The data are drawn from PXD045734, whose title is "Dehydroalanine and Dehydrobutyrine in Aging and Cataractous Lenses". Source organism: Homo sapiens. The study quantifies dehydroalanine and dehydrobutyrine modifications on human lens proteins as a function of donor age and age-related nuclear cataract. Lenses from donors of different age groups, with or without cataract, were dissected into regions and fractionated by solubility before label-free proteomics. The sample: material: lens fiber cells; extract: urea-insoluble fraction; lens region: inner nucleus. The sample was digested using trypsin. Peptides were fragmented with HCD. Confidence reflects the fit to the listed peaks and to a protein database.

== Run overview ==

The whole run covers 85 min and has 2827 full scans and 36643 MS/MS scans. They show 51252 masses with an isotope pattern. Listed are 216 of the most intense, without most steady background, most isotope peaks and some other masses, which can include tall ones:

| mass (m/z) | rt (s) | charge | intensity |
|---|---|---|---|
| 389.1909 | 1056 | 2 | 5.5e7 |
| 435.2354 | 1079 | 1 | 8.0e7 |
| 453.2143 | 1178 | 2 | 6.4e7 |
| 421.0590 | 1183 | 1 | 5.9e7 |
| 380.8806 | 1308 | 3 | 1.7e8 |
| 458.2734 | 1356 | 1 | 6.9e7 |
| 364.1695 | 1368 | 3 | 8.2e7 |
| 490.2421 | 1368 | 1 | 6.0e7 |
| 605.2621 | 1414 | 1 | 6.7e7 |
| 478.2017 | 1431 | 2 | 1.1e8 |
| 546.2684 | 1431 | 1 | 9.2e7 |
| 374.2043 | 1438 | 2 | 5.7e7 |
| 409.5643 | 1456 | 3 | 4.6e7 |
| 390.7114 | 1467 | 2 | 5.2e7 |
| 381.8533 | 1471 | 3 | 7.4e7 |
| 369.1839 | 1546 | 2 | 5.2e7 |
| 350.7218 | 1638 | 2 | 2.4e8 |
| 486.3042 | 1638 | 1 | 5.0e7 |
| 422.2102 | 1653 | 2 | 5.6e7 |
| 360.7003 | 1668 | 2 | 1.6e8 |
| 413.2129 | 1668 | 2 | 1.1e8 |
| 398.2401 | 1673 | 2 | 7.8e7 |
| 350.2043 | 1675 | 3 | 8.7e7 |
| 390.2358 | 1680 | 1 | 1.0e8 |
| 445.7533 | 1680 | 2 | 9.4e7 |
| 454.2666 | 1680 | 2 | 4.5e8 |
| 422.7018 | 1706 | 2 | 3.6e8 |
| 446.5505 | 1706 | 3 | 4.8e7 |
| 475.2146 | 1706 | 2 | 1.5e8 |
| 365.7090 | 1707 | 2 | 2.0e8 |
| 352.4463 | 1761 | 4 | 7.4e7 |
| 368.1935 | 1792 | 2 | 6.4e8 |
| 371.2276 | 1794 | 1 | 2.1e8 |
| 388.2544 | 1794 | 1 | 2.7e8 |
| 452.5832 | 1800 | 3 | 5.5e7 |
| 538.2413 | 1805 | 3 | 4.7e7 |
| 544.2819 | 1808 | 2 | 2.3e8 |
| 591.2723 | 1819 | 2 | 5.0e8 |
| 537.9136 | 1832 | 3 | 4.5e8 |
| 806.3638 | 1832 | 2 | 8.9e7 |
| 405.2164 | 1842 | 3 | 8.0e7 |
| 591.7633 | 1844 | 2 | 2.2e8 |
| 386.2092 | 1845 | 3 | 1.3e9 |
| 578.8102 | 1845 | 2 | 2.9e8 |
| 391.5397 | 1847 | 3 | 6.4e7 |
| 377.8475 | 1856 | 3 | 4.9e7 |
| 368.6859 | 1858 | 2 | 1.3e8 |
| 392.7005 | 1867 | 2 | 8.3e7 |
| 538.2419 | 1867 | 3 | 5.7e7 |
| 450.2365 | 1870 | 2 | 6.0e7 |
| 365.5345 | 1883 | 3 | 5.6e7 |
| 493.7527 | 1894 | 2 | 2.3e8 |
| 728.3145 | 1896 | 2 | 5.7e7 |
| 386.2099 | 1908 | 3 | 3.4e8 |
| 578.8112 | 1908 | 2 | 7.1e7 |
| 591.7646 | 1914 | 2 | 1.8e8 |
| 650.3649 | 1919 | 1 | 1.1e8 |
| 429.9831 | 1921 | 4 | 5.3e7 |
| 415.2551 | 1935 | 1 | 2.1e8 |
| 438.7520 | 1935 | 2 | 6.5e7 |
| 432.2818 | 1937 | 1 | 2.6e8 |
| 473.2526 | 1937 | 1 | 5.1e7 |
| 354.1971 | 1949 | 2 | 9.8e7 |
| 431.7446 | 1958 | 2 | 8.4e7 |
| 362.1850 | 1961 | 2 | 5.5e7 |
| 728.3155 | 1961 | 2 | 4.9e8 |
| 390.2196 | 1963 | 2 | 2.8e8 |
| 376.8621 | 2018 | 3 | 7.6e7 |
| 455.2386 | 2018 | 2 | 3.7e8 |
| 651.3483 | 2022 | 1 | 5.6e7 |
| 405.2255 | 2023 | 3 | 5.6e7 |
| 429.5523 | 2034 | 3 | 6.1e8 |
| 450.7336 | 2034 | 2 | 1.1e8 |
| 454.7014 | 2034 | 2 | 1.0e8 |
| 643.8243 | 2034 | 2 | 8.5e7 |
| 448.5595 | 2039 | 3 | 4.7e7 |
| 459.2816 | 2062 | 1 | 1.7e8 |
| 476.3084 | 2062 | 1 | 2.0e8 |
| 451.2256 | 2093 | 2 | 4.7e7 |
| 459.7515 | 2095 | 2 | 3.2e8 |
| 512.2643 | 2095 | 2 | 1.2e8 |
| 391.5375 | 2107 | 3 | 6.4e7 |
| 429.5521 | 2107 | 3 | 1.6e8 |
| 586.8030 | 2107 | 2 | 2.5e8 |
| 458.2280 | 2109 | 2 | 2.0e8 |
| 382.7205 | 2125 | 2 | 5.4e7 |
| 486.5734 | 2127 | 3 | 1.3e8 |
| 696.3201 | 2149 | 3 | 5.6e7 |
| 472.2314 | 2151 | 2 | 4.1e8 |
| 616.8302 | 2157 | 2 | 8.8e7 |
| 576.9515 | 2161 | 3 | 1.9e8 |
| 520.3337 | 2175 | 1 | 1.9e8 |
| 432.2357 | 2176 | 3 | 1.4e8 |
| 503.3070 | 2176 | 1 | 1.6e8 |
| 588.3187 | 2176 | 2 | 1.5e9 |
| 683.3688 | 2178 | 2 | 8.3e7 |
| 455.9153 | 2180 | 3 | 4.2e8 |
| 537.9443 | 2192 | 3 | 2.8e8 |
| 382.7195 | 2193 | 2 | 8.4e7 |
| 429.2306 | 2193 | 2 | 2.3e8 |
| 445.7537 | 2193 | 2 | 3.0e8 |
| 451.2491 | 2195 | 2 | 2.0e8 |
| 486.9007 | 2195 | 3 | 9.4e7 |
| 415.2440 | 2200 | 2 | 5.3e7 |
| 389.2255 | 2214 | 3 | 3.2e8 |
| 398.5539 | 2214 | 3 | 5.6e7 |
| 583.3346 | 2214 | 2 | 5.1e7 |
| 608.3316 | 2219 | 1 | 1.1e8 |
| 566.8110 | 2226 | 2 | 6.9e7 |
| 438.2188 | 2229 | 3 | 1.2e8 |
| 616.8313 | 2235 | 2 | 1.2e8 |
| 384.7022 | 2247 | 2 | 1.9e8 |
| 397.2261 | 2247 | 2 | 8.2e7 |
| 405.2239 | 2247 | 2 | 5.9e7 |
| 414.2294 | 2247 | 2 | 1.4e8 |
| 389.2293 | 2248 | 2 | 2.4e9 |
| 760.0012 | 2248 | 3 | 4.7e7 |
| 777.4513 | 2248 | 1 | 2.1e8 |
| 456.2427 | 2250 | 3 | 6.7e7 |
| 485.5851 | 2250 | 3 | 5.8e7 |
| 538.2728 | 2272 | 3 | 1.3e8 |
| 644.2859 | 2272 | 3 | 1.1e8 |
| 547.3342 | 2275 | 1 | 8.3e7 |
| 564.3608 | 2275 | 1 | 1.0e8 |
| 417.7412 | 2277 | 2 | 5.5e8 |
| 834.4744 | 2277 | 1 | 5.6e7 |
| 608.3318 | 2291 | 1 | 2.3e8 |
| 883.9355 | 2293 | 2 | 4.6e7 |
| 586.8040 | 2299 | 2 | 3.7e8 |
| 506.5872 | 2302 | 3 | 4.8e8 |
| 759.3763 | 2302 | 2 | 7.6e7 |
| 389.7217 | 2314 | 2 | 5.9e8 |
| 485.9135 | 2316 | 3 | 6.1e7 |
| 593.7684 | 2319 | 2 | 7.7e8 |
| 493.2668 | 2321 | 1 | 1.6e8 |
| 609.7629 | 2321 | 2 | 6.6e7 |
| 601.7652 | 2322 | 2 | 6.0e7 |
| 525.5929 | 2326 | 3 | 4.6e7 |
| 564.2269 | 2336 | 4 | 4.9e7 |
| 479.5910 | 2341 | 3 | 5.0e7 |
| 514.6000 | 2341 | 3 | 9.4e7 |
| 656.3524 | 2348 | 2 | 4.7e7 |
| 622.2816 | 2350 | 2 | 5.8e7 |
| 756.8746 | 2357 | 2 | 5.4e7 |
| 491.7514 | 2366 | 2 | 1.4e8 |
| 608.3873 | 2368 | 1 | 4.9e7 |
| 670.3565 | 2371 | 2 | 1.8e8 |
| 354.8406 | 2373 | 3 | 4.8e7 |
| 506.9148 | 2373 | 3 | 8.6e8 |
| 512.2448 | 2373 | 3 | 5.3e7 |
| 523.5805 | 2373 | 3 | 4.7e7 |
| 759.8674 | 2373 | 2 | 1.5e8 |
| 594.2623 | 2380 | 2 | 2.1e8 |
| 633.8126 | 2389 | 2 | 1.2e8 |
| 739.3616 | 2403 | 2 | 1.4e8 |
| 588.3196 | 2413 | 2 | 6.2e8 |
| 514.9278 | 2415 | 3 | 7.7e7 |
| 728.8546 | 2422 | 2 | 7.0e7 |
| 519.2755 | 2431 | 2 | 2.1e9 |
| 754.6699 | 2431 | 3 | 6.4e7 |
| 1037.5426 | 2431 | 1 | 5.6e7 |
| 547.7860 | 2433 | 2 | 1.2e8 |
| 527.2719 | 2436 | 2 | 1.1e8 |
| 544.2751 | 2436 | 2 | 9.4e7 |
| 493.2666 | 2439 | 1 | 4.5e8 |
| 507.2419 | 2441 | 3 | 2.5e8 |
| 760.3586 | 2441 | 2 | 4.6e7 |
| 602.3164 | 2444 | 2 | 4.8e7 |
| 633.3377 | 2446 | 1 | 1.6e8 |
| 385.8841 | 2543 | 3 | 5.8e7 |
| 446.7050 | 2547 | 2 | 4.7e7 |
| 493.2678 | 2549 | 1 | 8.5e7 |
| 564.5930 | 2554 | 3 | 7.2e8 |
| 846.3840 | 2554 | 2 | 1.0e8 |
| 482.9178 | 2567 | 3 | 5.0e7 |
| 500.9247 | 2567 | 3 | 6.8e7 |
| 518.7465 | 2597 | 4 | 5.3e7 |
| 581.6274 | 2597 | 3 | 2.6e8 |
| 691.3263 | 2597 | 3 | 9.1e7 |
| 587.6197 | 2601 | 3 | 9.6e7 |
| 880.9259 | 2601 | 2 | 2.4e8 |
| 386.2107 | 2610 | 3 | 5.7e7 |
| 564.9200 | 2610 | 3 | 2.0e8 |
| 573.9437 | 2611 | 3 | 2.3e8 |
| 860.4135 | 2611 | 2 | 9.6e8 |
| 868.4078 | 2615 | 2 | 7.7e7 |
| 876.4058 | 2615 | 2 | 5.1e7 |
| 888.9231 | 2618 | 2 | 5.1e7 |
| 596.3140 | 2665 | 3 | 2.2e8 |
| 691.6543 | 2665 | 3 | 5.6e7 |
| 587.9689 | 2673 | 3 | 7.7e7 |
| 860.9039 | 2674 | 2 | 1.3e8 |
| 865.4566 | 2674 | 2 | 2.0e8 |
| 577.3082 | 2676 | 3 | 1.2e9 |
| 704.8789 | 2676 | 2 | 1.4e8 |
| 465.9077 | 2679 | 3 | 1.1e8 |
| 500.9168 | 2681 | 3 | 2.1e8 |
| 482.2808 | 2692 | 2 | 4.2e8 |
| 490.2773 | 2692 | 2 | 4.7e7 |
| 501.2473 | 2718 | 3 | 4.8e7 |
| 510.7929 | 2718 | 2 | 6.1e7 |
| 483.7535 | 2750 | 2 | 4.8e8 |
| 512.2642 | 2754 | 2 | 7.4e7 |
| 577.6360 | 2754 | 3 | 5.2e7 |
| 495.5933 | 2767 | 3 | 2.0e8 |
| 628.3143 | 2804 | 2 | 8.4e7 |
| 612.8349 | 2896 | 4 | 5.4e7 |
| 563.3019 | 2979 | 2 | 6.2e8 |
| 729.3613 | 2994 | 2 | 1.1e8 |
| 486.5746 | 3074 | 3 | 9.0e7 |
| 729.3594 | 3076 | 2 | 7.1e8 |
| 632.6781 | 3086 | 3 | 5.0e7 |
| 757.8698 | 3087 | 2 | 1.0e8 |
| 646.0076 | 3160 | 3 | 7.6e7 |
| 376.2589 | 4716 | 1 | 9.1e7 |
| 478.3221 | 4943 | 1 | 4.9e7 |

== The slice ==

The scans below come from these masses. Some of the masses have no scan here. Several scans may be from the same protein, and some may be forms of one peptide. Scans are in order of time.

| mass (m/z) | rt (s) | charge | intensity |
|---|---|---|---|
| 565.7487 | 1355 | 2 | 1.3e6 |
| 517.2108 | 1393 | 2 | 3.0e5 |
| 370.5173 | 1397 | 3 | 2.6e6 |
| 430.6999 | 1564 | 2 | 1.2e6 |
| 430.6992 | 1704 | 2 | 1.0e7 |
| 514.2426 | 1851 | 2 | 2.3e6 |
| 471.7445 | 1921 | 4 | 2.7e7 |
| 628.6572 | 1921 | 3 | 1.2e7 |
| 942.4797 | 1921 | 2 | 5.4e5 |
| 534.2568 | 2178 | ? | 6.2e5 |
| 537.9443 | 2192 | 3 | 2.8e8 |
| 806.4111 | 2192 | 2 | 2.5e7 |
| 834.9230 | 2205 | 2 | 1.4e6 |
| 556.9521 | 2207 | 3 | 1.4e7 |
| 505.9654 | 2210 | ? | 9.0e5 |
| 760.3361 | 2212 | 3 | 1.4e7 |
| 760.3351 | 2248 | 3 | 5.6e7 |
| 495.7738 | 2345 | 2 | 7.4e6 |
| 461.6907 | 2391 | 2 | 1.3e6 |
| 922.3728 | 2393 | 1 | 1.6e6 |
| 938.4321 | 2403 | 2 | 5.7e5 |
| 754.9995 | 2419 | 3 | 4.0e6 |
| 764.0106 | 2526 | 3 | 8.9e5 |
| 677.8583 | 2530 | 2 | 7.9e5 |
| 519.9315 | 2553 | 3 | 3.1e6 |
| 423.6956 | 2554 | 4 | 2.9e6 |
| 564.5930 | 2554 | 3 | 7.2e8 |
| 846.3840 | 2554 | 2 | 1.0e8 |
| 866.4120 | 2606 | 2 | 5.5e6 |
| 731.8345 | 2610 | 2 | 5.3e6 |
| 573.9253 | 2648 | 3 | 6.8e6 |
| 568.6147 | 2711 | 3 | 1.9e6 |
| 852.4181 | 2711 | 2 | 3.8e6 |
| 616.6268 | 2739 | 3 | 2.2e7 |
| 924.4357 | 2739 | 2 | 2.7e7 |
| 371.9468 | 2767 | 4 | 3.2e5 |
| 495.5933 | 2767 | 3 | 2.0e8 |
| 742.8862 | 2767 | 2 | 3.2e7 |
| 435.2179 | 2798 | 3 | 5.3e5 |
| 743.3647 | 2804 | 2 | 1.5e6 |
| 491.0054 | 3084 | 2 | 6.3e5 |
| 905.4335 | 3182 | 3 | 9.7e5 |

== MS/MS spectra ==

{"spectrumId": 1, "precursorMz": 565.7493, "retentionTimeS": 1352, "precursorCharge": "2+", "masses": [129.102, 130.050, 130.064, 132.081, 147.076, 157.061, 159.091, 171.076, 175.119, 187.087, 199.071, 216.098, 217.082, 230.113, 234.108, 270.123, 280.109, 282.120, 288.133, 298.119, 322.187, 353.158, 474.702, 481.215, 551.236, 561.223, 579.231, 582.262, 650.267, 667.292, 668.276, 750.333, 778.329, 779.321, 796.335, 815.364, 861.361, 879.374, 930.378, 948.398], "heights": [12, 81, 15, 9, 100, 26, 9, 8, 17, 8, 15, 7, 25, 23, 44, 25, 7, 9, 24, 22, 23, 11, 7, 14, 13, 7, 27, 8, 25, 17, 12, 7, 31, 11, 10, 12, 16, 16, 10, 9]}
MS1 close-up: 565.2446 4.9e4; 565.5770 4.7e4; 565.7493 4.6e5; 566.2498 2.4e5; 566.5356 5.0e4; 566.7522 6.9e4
Suggested sequence: EWGSHAQTSQ, 99%
Peak identities:
mz,ion
147.076,y1
234.108,y2
815.364,y8
668.276,b6
796.335,b7
130.050,y1-NH3
216.098,y2-H2O
217.082,y2-NH3
298.119,b2-H2O
579.231,b5-H2O
650.267,b6-H2O
778.329,b7-H2O
879.374,b8-H2O
288.133,a2
230.113,int. QT
282.120,int. GSH
353.158,int. GSHA
159.091,imm W

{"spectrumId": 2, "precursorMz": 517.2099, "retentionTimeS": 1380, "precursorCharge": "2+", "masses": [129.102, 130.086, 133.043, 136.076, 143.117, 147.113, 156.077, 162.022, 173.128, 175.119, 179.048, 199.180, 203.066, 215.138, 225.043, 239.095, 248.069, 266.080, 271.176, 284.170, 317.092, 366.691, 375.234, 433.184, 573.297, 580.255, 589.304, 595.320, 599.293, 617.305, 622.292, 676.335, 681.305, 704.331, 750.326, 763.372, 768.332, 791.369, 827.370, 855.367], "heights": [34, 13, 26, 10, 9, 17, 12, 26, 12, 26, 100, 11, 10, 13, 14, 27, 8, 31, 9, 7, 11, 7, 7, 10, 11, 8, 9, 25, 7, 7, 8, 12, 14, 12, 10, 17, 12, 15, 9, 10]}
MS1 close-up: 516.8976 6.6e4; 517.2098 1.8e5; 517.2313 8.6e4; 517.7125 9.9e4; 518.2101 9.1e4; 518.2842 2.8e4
Suggested sequence: RM[Oxidation]EFTSSC[Carbamidomethyl], 99%
Peak identities:
mz,ion
179.048,y1
266.080,y2
433.184,b3
580.255,b4
681.305,b5
768.332,b6
855.367,b7
248.069,y2-H2O
617.305,b5-CH4SO
704.331,b6-CH4SO
750.326,b6-H2O
791.369,b7-CH4SO
827.370,a7
133.043,imm C(cam)

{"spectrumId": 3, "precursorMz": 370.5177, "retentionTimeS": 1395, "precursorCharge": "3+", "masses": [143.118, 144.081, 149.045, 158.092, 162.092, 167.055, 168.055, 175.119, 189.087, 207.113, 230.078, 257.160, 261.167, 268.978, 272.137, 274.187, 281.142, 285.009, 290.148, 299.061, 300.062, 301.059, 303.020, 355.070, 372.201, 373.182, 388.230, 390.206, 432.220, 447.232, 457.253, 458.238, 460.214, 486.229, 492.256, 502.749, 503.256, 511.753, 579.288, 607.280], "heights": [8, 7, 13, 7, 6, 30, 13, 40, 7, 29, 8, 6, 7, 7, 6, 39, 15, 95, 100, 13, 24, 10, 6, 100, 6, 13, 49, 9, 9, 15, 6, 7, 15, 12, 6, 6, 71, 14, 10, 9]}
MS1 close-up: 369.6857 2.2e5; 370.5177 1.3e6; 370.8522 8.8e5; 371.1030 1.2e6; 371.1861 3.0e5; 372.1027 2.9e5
Suggested sequence: SERSFDNVR, 99%
Peak identities:
mz,ion
175.119,y1
274.187,y2
388.230,y3
503.256,y4
447.232,y7^2+
511.753,y8^2+
373.182,b3
460.214,b4
607.280,b5
158.092,y1-NH3
257.160,y2-NH3
486.229,y4-NH3
502.749,y8-H2O^2+
189.087,a2
432.220,a4
579.288,a5

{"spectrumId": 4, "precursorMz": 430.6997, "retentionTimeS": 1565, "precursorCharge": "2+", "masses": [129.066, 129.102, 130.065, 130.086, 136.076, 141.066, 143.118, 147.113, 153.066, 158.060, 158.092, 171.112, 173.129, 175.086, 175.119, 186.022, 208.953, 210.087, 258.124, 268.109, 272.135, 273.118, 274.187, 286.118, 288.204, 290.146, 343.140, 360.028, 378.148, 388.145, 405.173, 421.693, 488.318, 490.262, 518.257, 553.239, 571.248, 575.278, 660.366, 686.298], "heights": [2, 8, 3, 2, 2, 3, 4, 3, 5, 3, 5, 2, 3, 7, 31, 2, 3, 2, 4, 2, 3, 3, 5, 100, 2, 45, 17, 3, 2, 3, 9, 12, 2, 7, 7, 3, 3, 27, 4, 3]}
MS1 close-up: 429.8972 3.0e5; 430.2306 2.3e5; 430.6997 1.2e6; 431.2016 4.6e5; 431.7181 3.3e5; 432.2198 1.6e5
Suggested sequence: NNNIDDR, 95%
Peak identities:
mz,ion
175.119,y1
290.146,y2
405.173,y3
518.257,y4
343.140,b3
571.248,b5
158.092,y1-NH3
272.135,y2-H2O
273.118,y2-NH3
388.145,y3-NH3
553.239,b5-H2O
421.693,parent-H2O^2+

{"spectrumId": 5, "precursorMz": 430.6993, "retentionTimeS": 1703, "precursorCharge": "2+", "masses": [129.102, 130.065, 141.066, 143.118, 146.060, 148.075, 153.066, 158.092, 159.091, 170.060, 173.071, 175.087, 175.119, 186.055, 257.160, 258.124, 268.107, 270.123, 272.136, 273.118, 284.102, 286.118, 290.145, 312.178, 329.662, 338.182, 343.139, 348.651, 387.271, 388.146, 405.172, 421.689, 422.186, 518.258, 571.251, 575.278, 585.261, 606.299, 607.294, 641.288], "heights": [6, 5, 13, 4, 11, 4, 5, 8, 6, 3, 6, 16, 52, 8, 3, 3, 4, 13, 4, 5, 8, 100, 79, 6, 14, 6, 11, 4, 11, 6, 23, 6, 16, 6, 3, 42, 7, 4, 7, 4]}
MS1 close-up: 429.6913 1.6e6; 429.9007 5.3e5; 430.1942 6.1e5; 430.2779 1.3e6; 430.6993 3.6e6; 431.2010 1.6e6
The same precursor as scan 4, but 2 min later. Shared peaks include that scan's b3, b5, y1, y2, y3 and y4.
Suggested sequence: NNNIDDR, 95%
Peak identities:
mz,ion
175.119,y1
290.145,y2
405.172,y3
518.258,y4
343.139,b3
571.251,b5
158.092,y1-NH3
272.136,y2-H2O
273.118,y2-NH3
388.146,y3-NH3
421.689,parent-H2O^2+
422.186,parent-NH3^2+

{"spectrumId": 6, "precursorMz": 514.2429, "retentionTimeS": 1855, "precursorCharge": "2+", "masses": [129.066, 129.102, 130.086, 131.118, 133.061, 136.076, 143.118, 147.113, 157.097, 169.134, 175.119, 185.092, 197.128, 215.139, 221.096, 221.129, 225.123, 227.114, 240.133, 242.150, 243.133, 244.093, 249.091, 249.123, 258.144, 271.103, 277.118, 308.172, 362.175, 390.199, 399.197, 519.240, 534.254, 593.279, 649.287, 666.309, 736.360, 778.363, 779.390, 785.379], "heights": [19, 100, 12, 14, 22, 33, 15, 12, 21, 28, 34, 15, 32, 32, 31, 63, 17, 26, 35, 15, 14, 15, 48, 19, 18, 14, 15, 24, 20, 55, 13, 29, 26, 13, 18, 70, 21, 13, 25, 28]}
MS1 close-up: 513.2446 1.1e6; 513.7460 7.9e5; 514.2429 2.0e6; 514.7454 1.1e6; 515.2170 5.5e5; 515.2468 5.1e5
Suggested sequence: M[Oxidation]TIFEKEN, 99%
Peak identities:
mz,ion
133.061,y1
390.199,y3
519.240,y4
666.309,y5
779.390,y6
249.091,b2
362.175,b3
244.093,y2-H2O
649.287,y5-NH3
185.092,b2-CH4SO
221.096,a2
534.254,int. FEKE

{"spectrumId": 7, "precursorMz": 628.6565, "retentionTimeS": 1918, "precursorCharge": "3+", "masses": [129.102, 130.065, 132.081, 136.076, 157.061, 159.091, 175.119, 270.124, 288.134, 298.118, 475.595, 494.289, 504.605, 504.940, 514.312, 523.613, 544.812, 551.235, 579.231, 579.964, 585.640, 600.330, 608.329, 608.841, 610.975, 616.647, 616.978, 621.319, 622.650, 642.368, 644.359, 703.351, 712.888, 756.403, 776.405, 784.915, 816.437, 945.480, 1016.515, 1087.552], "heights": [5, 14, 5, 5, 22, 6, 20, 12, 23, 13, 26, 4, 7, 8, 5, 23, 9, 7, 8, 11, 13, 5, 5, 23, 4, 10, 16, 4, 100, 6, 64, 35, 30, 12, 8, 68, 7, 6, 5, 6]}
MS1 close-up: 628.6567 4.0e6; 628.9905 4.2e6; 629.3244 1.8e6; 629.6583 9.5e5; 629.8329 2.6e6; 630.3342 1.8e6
Suggested sequence: EWGSHAQTSQIQSIRR, 99%
Peak identities:
mz,ion
175.119,y1
494.289,y8^2+
544.812,y9^2+
608.841,y10^2+
644.359,y11^2+
712.888,y12^2+
756.403,y13^2+
504.605,y13^3+
784.915,y14^2+
523.613,y14^3+
585.640,y15^3+
514.312,y4-NH3
642.368,y5-NH3
600.330,y10-NH3^2+
776.405,y14-NH3^2+
298.118,b2-H2O
579.231,b5-H2O
288.134,a2
622.650,parent-H2O^3+
159.091,imm W
504.940,y13^3+ isotope

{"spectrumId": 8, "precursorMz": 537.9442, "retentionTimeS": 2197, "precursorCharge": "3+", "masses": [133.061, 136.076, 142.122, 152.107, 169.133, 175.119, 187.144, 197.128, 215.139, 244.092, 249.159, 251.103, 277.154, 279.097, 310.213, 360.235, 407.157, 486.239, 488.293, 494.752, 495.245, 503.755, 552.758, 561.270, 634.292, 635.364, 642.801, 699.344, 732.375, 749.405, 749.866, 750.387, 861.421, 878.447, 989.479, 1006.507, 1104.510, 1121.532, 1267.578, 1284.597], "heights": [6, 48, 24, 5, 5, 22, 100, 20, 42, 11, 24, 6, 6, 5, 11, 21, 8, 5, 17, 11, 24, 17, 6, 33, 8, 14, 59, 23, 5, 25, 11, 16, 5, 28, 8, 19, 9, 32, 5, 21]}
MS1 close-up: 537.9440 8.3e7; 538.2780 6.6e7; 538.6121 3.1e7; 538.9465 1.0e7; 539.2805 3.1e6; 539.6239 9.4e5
Suggested sequence: ITIYDQENFQGKR, 99%
Peak identities:
mz,ion
175.119,y1
360.235,y3
488.293,y4
635.364,y5
749.405,y6
878.447,y7
1006.507,y8
503.755,y8^2+
1121.532,y9
561.270,y9^2+
1284.597,y10
642.801,y10^2+
699.344,y11^2+
749.866,y12^2+
215.139,b2
732.375,y6-NH3
861.421,y7-NH3
989.479,y8-NH3
494.752,y8-H2O^2+
495.245,y8-NH3^2+
1104.510,y9-NH3
552.758,y9-NH3^2+
1267.578,y10-NH3
634.292,y10-NH3^2+
197.128,b2-H2O
310.213,b3-H2O
187.144,a2
244.092,int. DQ
249.159,int. IY-CO
251.103,int. YD-CO
277.154,int. IY
279.097,int. YD
407.157,int. YDQ
136.076,imm Y

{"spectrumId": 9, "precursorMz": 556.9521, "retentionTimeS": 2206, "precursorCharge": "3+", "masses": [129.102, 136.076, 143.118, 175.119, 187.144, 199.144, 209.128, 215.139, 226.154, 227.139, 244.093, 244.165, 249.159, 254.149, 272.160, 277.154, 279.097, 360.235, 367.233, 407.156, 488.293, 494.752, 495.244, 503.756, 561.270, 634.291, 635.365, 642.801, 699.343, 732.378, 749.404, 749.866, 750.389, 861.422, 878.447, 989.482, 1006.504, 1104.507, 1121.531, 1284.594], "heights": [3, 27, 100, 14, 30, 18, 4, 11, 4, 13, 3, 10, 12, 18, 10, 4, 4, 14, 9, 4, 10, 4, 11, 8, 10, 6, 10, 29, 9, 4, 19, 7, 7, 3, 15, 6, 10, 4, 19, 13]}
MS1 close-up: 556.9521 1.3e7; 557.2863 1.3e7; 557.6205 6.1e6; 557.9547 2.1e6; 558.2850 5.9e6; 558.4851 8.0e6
Compared with scan 8, this peptide measures about 57.02 Da heavier. Shared peaks include scan 8's y8, y8^2+, y9, y9^2+, y10, y10^2+, y11^2+ and y12^2+. Moved by the same mass: scan 8's b2 to 272.160.
Suggested sequence: [Carbamidomethyl]-ITIYDQENFQGKR, 85%
Peak identities:
mz,ion
175.119,y1
360.235,y3
488.293,y4
635.365,y5
749.404,y6
878.447,y7
1006.504,y8
503.756,y8^2+
1121.531,y9
561.270,y9^2+
1284.594,y10
642.801,y10^2+
699.343,y11^2+
749.866,y12^2+
272.160,b2
732.378,y6-NH3
861.422,y7-NH3
989.482,y8-NH3
494.752,y8-H2O^2+
495.244,y8-NH3^2+
1104.507,y9-NH3
634.291,y10-NH3^2+
254.149,b2-H2O
367.233,b3-H2O
143.118,a1
244.165,a2
187.144,int. TI-CO
215.139,int. TI
244.093,int. DQ
249.159,int. IY-CO
277.154,int. IY
279.097,int. YD
407.156,int. YDQ
136.076,imm Y

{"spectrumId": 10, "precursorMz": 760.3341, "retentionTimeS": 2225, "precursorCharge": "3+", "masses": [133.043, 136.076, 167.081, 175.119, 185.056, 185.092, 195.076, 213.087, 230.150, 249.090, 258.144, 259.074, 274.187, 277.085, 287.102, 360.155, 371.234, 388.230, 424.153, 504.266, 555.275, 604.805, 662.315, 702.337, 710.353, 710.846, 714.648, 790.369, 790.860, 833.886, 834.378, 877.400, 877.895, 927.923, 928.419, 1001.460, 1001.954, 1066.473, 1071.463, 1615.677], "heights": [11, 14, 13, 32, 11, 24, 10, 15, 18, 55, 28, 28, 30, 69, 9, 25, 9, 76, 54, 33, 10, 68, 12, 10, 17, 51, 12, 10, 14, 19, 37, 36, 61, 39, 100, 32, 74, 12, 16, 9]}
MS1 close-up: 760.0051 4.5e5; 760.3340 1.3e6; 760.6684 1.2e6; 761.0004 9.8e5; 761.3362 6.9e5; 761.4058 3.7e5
Compared with scan 3, this peptide measures about 1169.45 Da heavier. Shared peaks include scan 3's y1, y2 and y3.
Suggested sequence: M[Oxidation]EFTSSC[Carbamidomethyl]PN[Deamidated]VSERSFDNVR, 99%
Peak identities:
mz,ion
175.119,y1
274.187,y2
388.230,y3
555.275,y9^2+
604.805,y10^2+
662.315,y11^2+
710.846,y12^2+
790.860,y13^2+
834.378,y14^2+
877.895,y15^2+
928.419,y16^2+
1001.954,y17^2+
1066.473,y18^2+
277.085,b2
424.153,b3
702.337,y12-NH3^2+
213.087,b2-CH4SO
259.074,b2-H2O
360.155,b3-CH4SO
249.090,a2
133.043,imm C(cam)

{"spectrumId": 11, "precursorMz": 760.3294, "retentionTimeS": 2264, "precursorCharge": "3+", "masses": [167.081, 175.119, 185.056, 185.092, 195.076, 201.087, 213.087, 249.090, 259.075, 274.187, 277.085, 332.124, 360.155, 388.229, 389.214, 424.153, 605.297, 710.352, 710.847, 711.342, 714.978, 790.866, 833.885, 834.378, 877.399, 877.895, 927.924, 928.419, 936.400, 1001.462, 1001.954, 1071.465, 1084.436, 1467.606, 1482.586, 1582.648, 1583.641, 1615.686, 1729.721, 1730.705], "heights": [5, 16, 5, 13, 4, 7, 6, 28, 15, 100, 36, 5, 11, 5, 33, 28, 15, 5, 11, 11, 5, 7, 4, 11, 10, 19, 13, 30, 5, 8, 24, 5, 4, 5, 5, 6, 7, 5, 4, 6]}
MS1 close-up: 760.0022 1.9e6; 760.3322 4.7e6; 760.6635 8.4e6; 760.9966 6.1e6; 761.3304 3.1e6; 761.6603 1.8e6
Same precursor as scan 10. A modification may sit on another residue here, which would move the fragments between the two sites. Shared peaks include that scan's y1, y2, y12^2+, y13^2+, y14^2+, y15^2+, y16^2+ and y17^2+.
Suggested sequence: M[Oxidation]EFTSSC[Carbamidomethyl]PNVSERSFDN[Deamidated]VR, 98%
Peak identities:
mz,ion
175.119,y1
274.187,y2
389.214,y3
605.297,y10^2+
710.847,y12^2+
790.866,y13^2+
834.378,y14^2+
877.895,y15^2+
928.419,y16^2+
1001.954,y17^2+
277.085,b2
424.153,b3
213.087,b2-CH4SO
259.075,b2-H2O
360.155,b3-CH4SO
249.090,a2
711.342,y12^2+ isotope

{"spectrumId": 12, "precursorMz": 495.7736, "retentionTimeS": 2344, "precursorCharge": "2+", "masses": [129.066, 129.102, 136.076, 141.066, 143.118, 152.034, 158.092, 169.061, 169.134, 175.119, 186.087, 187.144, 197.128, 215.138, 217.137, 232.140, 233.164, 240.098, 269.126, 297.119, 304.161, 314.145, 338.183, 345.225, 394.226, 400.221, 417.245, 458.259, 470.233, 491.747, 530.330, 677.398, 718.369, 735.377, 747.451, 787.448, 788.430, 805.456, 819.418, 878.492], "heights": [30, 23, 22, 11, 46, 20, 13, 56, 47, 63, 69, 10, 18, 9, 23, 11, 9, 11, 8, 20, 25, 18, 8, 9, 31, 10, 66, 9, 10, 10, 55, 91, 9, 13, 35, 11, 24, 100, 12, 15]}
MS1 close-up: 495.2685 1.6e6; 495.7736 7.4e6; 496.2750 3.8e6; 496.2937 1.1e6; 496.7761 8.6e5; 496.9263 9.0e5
Suggested sequence: GQQFILER, 99%
Peak identities:
mz,ion
175.119,y1
304.161,y2
417.245,y3
530.330,y4
677.398,y5
805.456,y6
186.087,b2
314.145,b3
400.221,y3-NH3
787.448,y6-H2O
788.430,y6-NH3
394.226,y6-H2O^2+
458.259,y7-H2O^2+
169.061,b2-NH3
297.119,b3-NH3
158.092,a2

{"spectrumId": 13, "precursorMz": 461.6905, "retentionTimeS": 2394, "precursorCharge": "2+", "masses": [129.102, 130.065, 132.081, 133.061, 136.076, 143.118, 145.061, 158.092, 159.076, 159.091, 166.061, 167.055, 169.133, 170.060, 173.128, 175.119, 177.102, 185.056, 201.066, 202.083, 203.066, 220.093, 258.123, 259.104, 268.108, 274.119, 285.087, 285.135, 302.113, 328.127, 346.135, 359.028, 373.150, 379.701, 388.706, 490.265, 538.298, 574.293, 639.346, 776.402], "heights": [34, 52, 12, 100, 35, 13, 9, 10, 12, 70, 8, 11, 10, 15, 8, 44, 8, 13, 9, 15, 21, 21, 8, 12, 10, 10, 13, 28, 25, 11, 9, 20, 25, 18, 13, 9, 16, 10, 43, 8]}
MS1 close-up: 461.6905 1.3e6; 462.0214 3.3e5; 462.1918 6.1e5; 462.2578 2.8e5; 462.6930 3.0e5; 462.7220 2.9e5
Suggested sequence: WDAWSGSN, 95%
Peak identities:
mz,ion
133.061,y1
220.093,y2
302.113,b2
373.150,b3
202.083,y2-H2O
203.066,y2-NH3
259.104,y3-H2O
346.135,y4-H2O
274.119,a2
159.091,imm W

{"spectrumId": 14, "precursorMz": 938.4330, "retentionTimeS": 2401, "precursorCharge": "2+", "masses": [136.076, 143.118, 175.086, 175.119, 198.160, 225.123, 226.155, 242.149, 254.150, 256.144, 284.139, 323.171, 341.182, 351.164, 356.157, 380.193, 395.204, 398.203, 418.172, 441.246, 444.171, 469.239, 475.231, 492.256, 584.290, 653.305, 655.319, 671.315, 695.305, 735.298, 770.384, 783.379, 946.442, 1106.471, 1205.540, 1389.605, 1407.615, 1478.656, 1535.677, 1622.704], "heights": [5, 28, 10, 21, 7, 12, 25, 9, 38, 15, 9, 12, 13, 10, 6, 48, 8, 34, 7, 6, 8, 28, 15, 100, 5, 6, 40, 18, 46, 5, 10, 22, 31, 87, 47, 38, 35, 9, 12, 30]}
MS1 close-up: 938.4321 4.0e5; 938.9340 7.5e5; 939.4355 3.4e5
Suggested sequence: IQS[Formyl]GAWVC[Carbamidomethyl]YQYPGYR, 85%
Peak identities:
mz,ion
175.119,y1
395.204,y3
492.256,y4
655.319,y5
783.379,y6
946.442,y7
1106.471,y8
1205.540,y9
242.149,b2
671.315,b6
770.384,b7
475.231,y4-NH3
225.123,b2-NH3
653.305,b6-H2O
136.076,imm Y

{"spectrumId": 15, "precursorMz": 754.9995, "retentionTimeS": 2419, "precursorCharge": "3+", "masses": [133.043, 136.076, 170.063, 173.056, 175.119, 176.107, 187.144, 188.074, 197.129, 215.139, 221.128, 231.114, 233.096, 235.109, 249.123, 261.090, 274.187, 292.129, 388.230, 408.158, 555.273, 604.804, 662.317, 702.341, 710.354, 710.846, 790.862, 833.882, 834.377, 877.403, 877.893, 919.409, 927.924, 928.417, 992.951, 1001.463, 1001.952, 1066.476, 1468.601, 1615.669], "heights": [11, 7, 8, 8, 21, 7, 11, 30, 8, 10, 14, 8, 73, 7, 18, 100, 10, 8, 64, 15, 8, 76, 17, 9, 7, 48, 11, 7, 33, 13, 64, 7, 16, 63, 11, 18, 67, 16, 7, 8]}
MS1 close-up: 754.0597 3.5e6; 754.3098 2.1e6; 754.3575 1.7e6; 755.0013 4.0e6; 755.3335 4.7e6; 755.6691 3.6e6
Relative to scan 11, the neutral mass is about 15.99 Da lighter. Shared peaks include that scan's y1, y2, y12^2+, y13^2+, y14^2+, y15^2+, y16^2+ and y17^2+. Shifted by that mass: scan 11's b2 to 261.090, b3 to 408.158.
Suggested sequence: MEFTSSC[Carbamidomethyl]PN[Deamidated]VSERSFDNVR, 99%
Peak identities:
mz,ion
175.119,y1
274.187,y2
388.230,y3
555.273,y9^2+
604.804,y10^2+
662.317,y11^2+
710.846,y12^2+
790.862,y13^2+
834.377,y14^2+
877.893,y15^2+
928.417,y16^2+
1001.952,y17^2+
1066.476,y18^2+
261.090,b2
408.158,b3
919.409,y16-H2O^2+
992.951,y17-H2O^2+
233.096,a2
221.128,int. FT-CO
231.114,int. FT-H2O
235.109,int. SF
249.123,int. FT
133.043,imm C(cam)

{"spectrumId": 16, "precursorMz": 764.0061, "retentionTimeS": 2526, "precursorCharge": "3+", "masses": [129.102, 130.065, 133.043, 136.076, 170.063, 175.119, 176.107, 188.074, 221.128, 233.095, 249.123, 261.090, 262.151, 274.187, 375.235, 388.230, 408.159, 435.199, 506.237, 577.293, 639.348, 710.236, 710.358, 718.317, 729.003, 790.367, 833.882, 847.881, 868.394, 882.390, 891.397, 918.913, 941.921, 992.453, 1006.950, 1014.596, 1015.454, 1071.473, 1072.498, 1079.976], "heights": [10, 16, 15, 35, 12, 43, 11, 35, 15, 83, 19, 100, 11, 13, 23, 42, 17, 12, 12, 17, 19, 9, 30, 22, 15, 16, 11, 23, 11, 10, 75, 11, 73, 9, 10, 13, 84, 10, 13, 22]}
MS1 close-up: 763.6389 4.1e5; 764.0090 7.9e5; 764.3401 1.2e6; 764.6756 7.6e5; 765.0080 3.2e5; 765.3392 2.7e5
Against scan 15, this peptide measures about 27.02 Da heavier. Shared peaks include that scan's b2, b3, y1, y2 and y3. Moved by the same mass, divided by the ion's charge: scan 15's y14^2+ to 847.881, y15^2+ to 891.397, y16^2+ to 941.921, y17^2+ to 1015.454, y18^2+ to 1079.976.
Suggested sequence: MEFTSS[Formyl]C[Carbamidomethyl]PNVSERSFDNVR, 60% / MEFTS[Formyl]SC[Carbamidomethyl]PNVSERSFDNVR, 30%
The peaks do not settle the modification site.
Peak identities for the first candidate:
mz,ion
175.119,y1
274.187,y2
388.230,y3
710.358,y12^2+
790.367,y13^2+
847.881,y14^2+
891.397,y15^2+
941.921,y16^2+
1015.454,y17^2+
1079.976,y18^2+
261.090,b2
408.159,b3
882.390,y15-H2O^2+
1006.950,y17-NH3^2+
1071.473,y18-NH3^2+
233.095,a2
221.128,int. FT-CO
249.123,int. FT
506.237,int. RSFD
133.043,imm C(cam)

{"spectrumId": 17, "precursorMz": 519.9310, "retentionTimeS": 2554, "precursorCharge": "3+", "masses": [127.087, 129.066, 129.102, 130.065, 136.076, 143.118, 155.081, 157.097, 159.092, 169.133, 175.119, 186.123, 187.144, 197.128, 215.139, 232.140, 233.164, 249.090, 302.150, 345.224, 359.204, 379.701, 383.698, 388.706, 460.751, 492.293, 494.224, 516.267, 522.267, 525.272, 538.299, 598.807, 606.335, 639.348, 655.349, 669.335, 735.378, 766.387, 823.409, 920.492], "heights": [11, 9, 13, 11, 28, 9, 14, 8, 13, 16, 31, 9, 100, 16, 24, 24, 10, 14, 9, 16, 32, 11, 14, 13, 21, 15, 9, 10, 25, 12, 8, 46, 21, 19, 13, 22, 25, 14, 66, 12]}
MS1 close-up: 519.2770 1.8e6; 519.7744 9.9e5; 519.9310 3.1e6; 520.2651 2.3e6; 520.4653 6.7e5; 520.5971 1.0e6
Suggested sequence: M[Oxidation]TIFEK[Carbamidomethyl]ENFIGR, 75%
Peak identities:
mz,ion
175.119,y1
232.140,y2
345.224,y3
492.293,y4
606.335,y5
735.378,y6
920.492,y7
460.751,y7^2+
525.272,y8^2+
598.807,y9^2+
655.349,y10^2+
249.090,b2
823.409,b6
516.267,y8-H2O^2+
187.144,int. TI-CO
197.128,int. TI-H2O
215.139,int. TI

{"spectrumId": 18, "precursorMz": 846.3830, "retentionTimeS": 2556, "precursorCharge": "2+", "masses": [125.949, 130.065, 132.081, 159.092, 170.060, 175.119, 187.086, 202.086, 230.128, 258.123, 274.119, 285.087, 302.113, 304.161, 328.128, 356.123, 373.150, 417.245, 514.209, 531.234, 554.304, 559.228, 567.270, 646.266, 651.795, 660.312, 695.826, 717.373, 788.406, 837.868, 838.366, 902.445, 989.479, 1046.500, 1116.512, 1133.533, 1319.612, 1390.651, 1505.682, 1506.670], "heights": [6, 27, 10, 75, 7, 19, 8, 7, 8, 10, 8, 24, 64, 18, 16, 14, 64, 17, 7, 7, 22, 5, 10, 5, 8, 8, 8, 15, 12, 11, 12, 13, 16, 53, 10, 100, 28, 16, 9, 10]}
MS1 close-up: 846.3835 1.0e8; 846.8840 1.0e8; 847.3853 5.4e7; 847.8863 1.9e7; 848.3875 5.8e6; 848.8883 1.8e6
Relative to scan 13, the neutral mass is about 769.39 Da heavier. The peaks in common include that scan's b2 and b3. Moved by the same mass: that scan's y1 to 902.445 (y7 here), y2 to 989.479 (y8 here).
Suggested sequence: WDAWSGSNAYHIER, 99%
Peak identities:
mz,ion
175.119,y1
304.161,y2
417.245,y3
554.304,y4
717.373,y5
788.406,y6
902.445,y7
989.479,y8
1046.500,y9
1133.533,y10
567.270,y10^2+
1319.612,y11
660.312,y11^2+
1390.651,y12
695.826,y12^2+
1505.682,y13
302.113,b2
373.150,b3
559.228,b4
646.266,b5
1116.512,y10-NH3
651.795,y11-NH3^2+
274.119,a2
531.234,a4
837.868,parent-NH3^2+
230.128,int. AW-CO
258.123,int. AW
159.092,imm W
838.366,parent-NH3^2+ isotope

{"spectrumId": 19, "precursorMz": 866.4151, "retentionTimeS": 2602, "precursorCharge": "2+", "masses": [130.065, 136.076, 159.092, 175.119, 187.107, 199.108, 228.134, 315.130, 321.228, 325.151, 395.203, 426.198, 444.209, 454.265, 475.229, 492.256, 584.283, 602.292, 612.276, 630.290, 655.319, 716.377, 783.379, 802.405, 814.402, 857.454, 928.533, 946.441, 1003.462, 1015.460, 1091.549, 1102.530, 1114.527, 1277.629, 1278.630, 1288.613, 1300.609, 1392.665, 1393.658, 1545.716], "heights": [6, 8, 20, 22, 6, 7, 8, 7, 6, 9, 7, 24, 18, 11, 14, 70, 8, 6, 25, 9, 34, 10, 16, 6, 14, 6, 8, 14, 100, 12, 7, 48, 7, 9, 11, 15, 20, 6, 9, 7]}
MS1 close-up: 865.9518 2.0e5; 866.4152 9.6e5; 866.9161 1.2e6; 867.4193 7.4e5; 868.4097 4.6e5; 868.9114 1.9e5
Suggested sequence: VSS[Formyl]GAWVAYQYPGYR, 80%
Peak identities:
mz,ion
175.119,y1
395.203,y3
492.256,y4
655.319,y5
783.379,y6
946.441,y7
1545.716,y13
187.107,b2
475.229,y4-NH3
136.076,imm Y
159.092,imm W

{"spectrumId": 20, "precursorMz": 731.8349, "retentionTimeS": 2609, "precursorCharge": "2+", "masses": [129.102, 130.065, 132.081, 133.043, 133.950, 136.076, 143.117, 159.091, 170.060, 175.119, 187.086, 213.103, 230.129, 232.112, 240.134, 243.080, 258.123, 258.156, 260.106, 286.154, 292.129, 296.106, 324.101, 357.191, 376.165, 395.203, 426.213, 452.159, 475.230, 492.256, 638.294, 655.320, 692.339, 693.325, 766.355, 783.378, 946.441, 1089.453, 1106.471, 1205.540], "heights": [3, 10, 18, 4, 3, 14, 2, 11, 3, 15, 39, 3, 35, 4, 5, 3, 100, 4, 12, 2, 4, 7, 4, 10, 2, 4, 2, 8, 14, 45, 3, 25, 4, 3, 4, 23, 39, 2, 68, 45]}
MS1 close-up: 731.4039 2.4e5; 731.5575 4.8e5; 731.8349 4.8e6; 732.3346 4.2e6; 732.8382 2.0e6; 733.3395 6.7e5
Relative to scan 14, this peptide measures about 413.20 Da lighter. Shared peaks include scan 14's y1, y3, y4, y5, y6, y7, y8 and y9. Moved by the same mass: scan 14's b6 to 258.123 (b2 here), b7 to 357.191 (b3 here).
Suggested sequence: AWVC[Carbamidomethyl]YQYPGYR, 99%
Peak identities:
mz,ion
175.119,y1
395.203,y3
492.256,y4
655.320,y5
783.378,y6
946.441,y7
1106.471,y8
1205.540,y9
258.123,b2
357.191,b3
475.230,y4-NH3
638.294,y5-NH3
766.355,y6-NH3
1089.453,y8-NH3
230.129,a2
232.112,int. VC[Carbamidomethyl]-CO
260.106,int. VC[Carbamidomethyl]
286.154,int. WV
292.129,int. YQ
296.106,int. C[Carbamidomethyl]Y-CO
324.101,int. C[Carbamidomethyl]Y
452.159,int. C[Carbamidomethyl]YQ
133.043,imm C(cam)
136.076,imm Y
159.091,imm W

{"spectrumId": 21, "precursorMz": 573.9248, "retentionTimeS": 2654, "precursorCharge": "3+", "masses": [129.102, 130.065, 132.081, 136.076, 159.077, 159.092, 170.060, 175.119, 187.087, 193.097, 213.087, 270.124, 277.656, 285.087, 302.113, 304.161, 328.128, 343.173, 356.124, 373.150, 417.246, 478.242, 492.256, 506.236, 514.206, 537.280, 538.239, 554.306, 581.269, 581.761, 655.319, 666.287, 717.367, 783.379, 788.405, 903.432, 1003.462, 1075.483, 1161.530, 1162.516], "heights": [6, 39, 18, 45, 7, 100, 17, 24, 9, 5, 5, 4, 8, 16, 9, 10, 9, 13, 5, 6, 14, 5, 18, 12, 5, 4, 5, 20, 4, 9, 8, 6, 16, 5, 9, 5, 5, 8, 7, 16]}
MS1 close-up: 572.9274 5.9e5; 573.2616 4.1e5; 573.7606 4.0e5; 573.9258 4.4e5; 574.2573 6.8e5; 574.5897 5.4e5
Suggested sequence: WDAWSGS[Formyl]NAYHIER, 45% / WDAWS[Formyl]GSNAYHIER, 40%
The peaks do not settle the modification site.
Peak identities for the first candidate:
mz,ion
175.119,y1
304.161,y2
417.246,y3
554.306,y4
277.656,y4^2+
717.367,y5
788.405,y6
1161.530,y10
581.269,y10^2+
302.113,b2
373.150,b3
537.280,y4-NH3
136.076,imm Y
159.092,imm W

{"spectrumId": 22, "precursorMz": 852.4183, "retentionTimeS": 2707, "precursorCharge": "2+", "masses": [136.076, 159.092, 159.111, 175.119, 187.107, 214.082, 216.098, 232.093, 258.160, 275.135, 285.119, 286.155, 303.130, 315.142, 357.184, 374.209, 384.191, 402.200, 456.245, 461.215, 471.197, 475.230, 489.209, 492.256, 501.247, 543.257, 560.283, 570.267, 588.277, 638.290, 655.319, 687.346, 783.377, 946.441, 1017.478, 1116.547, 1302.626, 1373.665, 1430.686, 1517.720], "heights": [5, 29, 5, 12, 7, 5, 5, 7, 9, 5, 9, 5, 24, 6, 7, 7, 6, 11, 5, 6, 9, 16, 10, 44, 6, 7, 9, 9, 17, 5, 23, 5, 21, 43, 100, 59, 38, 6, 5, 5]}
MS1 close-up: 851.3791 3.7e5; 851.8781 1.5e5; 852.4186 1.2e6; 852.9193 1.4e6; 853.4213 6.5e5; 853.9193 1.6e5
Suggested sequence: VSSGAWVAYQYPGYR, 99%
Peak identities:
mz,ion
175.119,y1
492.256,y4
655.319,y5
783.377,y6
946.441,y7
1017.478,y8
1116.547,y9
1302.626,y10
1373.665,y11
1430.686,y12
1517.720,y13
187.107,b2
402.200,b5
588.277,b6
687.346,b7
475.230,y4-NH3
638.290,y5-NH3
384.191,b5-H2O
570.267,b6-H2O
159.111,a2
560.283,a6
214.082,int. SSG-H2O
216.098,int. SGA
232.093,int. SSG
258.160,int. WV-CO
286.155,int. WV
303.130,int. SSGA
136.076,imm Y
159.092,imm W

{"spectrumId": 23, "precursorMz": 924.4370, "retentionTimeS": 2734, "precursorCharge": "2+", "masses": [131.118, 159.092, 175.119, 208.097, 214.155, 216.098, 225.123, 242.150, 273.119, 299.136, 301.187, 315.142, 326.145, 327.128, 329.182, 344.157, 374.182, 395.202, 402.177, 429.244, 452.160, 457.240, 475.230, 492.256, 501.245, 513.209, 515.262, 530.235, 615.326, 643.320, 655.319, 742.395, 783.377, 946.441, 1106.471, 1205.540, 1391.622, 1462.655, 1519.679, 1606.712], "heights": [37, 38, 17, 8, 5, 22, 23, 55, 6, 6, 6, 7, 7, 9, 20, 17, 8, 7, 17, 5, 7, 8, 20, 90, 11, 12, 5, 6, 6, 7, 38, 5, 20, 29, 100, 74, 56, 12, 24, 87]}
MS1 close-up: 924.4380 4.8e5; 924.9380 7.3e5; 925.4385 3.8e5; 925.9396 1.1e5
Relative to scan 14, the neutral mass is about 27.99 Da lighter. Shared peaks include that scan's y1, y3, y4, y5, y6, y7, y8 and y9. Shifted by that mass: that scan's b6 to 643.320, b7 to 742.395.
Suggested sequence: IQSGAWVC[Carbamidomethyl]YQYPGYR, 99%
Peak identities:
mz,ion
175.119,y1
395.202,y3
492.256,y4
655.319,y5
783.377,y6
946.441,y7
1106.471,y8
1205.540,y9
1391.622,y10
1462.655,y11
1519.679,y12
1606.712,y13
242.150,b2
329.182,b3
457.240,b5
643.320,b6
742.395,b7
475.230,y4-NH3
225.123,b2-NH3
214.155,a2
301.187,a3
429.244,a5
615.326,a6
216.098,int. QS
273.119,int. QSG
315.142,int. GAW
344.157,int. QSGA
402.177,int. SGAW
452.160,int. C[Carbamidomethyl]YQ
159.092,imm W

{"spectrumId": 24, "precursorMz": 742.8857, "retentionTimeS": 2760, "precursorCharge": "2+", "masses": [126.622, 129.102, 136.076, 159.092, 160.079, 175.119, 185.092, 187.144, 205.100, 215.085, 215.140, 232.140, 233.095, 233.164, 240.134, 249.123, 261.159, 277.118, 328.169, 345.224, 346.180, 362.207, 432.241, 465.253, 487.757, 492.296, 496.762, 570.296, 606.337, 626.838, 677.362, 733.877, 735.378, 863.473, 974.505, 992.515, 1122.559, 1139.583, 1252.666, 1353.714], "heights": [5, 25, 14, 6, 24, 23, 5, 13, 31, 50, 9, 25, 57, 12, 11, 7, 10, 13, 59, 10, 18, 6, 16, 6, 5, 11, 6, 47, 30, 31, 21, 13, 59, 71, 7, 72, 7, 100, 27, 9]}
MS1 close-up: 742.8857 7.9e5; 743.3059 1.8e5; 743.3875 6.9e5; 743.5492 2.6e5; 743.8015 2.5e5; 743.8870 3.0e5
Suggested sequence: MTIFEKENFIGR, 99%
Peak identities:
mz,ion
175.119,y1
232.140,y2
345.224,y3
492.296,y4
606.337,y5
735.378,y6
863.473,y7
432.241,y7^2+
992.515,y8
496.762,y8^2+
1139.583,y9
570.296,y9^2+
1252.666,y10
626.838,y10^2+
1353.714,y11
677.362,y11^2+
233.095,b2
346.180,b3
974.505,y8-H2O
487.757,y8-H2O^2+
1122.559,y9-NH3
215.085,b2-H2O
328.169,b3-H2O
205.100,a2
733.877,parent-H2O^2+
187.144,int. TI-CO
215.140,int. TI
233.164,int. IF-CO
249.123,int. FE-CO
261.159,int. IF
277.118,int. FE
362.207,int. TIF

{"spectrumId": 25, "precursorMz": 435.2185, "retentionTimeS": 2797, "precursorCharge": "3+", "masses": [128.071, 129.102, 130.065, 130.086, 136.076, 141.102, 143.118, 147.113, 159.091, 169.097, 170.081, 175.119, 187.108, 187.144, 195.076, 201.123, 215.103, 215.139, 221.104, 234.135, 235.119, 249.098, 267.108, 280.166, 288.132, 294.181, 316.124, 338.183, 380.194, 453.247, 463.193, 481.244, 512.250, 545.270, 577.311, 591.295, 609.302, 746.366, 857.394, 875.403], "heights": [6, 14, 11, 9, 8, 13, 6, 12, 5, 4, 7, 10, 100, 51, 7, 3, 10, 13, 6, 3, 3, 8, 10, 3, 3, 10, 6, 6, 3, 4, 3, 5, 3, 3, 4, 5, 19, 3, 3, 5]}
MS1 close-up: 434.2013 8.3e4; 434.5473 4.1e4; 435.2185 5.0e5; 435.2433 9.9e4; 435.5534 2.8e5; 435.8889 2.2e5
Suggested sequence: SVNKEHNSNFK, 99%
Peak identities:
mz,ion
147.113,y1
294.181,y2
609.302,y5
746.366,y6
875.403,y7
187.108,b2
129.102,y1-H2O
130.086,y1-NH3
591.295,y5-H2O
857.394,y7-H2O
169.097,b2-H2O
249.098,int. EH-H2O
267.108,int. EH
316.124,int. NSN
463.193,int. NSNF

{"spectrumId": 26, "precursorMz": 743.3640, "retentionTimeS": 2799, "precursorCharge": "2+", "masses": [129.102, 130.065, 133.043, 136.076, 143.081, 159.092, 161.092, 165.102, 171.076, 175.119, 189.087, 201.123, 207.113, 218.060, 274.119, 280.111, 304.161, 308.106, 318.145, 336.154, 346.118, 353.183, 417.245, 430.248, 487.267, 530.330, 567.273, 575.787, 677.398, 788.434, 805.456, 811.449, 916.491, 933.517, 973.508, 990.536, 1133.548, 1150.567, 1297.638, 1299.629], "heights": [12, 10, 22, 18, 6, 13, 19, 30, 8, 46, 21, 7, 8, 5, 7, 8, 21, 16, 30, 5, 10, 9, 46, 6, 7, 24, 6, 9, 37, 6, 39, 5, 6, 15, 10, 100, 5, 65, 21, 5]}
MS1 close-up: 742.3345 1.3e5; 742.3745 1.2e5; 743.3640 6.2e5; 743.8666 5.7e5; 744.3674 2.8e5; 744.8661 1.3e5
Against scan 12, this peptide measures about 495.18 Da heavier. The peaks in common include that scan's y1, y2, y3, y4, y5 and y6.
Suggested sequence: TSFC[Carbamidomethyl]GQQFILER, 99%
Peak identities:
mz,ion
175.119,y1
304.161,y2
417.245,y3
530.330,y4
677.398,y5
805.456,y6
933.517,y7
990.536,y8
1150.567,y9
575.787,y9^2+
1297.638,y10
189.087,b2
336.154,b3
788.434,y6-NH3
916.491,y7-NH3
973.508,y8-NH3
1133.548,y9-NH3
567.273,y9-NH3^2+
171.076,b2-H2O
318.145,b3-H2O
161.092,a2
218.060,int. C[Carbamidomethyl]G
280.111,int. FC[Carbamidomethyl]-CO
308.106,int. FC[Carbamidomethyl]
346.118,int. C[Carbamidomethyl]GQ
133.043,imm C(cam)

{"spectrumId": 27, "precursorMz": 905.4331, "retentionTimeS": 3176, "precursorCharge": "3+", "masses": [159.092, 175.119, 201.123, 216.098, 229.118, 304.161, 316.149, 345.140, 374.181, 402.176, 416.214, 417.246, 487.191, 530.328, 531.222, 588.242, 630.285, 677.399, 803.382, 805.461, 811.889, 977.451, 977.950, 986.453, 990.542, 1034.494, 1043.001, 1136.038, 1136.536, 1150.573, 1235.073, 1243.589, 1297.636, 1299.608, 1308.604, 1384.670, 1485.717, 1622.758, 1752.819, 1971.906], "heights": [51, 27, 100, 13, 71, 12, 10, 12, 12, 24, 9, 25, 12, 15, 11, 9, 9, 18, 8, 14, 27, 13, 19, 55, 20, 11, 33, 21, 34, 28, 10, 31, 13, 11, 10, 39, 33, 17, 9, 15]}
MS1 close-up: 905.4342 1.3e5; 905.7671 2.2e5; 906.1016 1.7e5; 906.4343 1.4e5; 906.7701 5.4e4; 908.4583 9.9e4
Compared with scan 26, the neutral mass is about 1228.56 Da heavier. The peaks in common include that scan's y2, y3, y4, y5, y6, y8, y9 and y10.
Suggested sequence: VESGAWIGYEHTSFC[Carbamidomethyl]GQQFILER, 99%
Peak identities:
mz,ion
175.119,y1
304.161,y2
417.246,y3
530.328,y4
677.399,y5
805.461,y6
990.542,y8
1150.573,y9
1297.636,y10
1384.670,y11
1485.717,y12
1622.758,y13
811.889,y13^2+
1971.906,y16
986.453,y16^2+
1043.001,y17^2+
1136.038,y18^2+
1243.589,y21^2+
229.118,b2
316.149,b3
630.285,b6
803.382,y13-NH3^2+
977.451,y16-H2O^2+
977.950,y16-NH3^2+
1034.494,y17-NH3^2+
1235.073,y21-NH3^2+
1299.608,y22-NH3^2+
201.123,a2
216.098,int. SGA
345.140,int. ESGA
402.176,int. SGAW
487.191,int. GYEH
531.222,int. YEHT
159.092,imm W
1136.536,y18^2+ isotope

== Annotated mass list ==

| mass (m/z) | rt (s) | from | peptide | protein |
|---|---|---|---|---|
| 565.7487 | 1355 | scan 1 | EWGSHAQTSQ | CRYBA1 |
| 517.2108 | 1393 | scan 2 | RM[Oxidation]EFTSSC[Carbamidomethyl] | CRYBA1 |
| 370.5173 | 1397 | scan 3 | SERSFDNVR | CRYBA1 |
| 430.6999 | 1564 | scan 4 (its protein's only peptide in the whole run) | NNNIDDR | LRRC71 (rests on one peptide) |
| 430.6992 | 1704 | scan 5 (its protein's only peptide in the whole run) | NNNIDDR | LRRC71 (rests on one peptide) |
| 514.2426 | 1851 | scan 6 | M[Oxidation]TIFEKEN | CRYBA1 |
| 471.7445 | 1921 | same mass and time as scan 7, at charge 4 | EWGSHAQTSQIQSIRR | CRYBA1 |
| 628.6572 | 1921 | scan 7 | EWGSHAQTSQIQSIRR | CRYBA1 |
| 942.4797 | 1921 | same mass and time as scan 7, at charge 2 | EWGSHAQTSQIQSIRR | CRYBA1 |
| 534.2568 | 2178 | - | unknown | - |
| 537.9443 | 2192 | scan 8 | ITIYDQENFQGKR | CRYBA1 |
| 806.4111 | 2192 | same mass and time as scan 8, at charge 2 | ITIYDQENFQGKR | CRYBA1 |
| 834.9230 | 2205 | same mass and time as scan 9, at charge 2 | [Carbamidomethyl]-ITIYDQENFQGKR | CRYBA1 |
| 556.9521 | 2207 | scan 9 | [Carbamidomethyl]-ITIYDQENFQGKR | CRYBA1 |
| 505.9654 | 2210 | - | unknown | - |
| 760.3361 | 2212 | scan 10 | M[Oxidation]EFTSSC[Carbamidomethyl]PN[Deamidated]VSERSFDNVR | CRYBA1 |
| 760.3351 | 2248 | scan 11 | M[Oxidation]EFTSSC[Carbamidomethyl]PNVSERSFDN[Deamidated]VR | CRYBA1 |
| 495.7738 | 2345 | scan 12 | GQQFILER | CRYBA1 |
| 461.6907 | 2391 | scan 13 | WDAWSGSN | CRYBA1 |
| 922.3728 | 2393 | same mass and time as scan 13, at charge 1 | WDAWSGSN | CRYBA1 |
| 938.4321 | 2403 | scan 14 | IQS[Formyl]GAWVC[Carbamidomethyl]YQYPGYR | CRYBA1 |
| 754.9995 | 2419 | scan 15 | MEFTSSC[Carbamidomethyl]PN[Deamidated]VSERSFDNVR | CRYBA1 |
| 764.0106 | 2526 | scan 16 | MEFTSS[Formyl]C[Carbamidomethyl]PNVSERSFDNVR (site uncertain) | CRYBA1 |
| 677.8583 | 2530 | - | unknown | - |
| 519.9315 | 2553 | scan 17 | M[Oxidation]TIFEK[Carbamidomethyl]ENFIGR (uncertain) | CRYBA1, if the peptide is right |
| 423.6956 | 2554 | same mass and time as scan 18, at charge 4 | WDAWSGSNAYHIER | CRYBA1 |
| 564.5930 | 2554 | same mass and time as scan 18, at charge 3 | WDAWSGSNAYHIER | CRYBA1 |
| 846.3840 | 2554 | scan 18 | WDAWSGSNAYHIER | CRYBA1 |
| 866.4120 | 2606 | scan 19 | VSS[Formyl]GAWVAYQYPGYR (uncertain) | CRYBA2, if the peptide is right |
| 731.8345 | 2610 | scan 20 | AWVC[Carbamidomethyl]YQYPGYR | CRYBA1 |
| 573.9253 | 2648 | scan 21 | WDAWSGS[Formyl]NAYHIER (site uncertain) | CRYBA1 |
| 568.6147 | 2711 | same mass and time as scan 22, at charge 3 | VSSGAWVAYQYPGYR | CRYBA2 |
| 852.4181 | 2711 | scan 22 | VSSGAWVAYQYPGYR | CRYBA2 |
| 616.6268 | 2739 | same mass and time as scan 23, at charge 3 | IQSGAWVC[Carbamidomethyl]YQYPGYR | CRYBA1 |
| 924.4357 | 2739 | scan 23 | IQSGAWVC[Carbamidomethyl]YQYPGYR | CRYBA1 |
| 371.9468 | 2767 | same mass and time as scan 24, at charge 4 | MTIFEKENFIGR | CRYBA1 |
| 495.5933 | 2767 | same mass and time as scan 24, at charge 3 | MTIFEKENFIGR | CRYBA1 |
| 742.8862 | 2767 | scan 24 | MTIFEKENFIGR | CRYBA1 |
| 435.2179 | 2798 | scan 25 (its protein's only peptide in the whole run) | SVNKEHNSNFK | SGCB (rests on one peptide) |
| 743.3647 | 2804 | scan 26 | TSFC[Carbamidomethyl]GQQFILER | CRYBA1 |
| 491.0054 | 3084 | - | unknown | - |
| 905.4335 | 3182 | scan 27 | VESGAWIGYEHTSFC[Carbamidomethyl]GQQFILER | CRYBA1 |

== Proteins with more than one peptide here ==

- Scans 1, 2, 3, 6, 7, 8, 9, 10, 11, 12, 13, 14, 15, 16, 18, 20, 21, 23, 24, 26 and 27: 15 peptides of Beta-crystallin A3 (CRYBA1, P05813). These scans cover residues 33-64, 68-90, 96-109, 126-137, 163-177 and 197-212 of its 215 residues. Scan 17 may belong here too.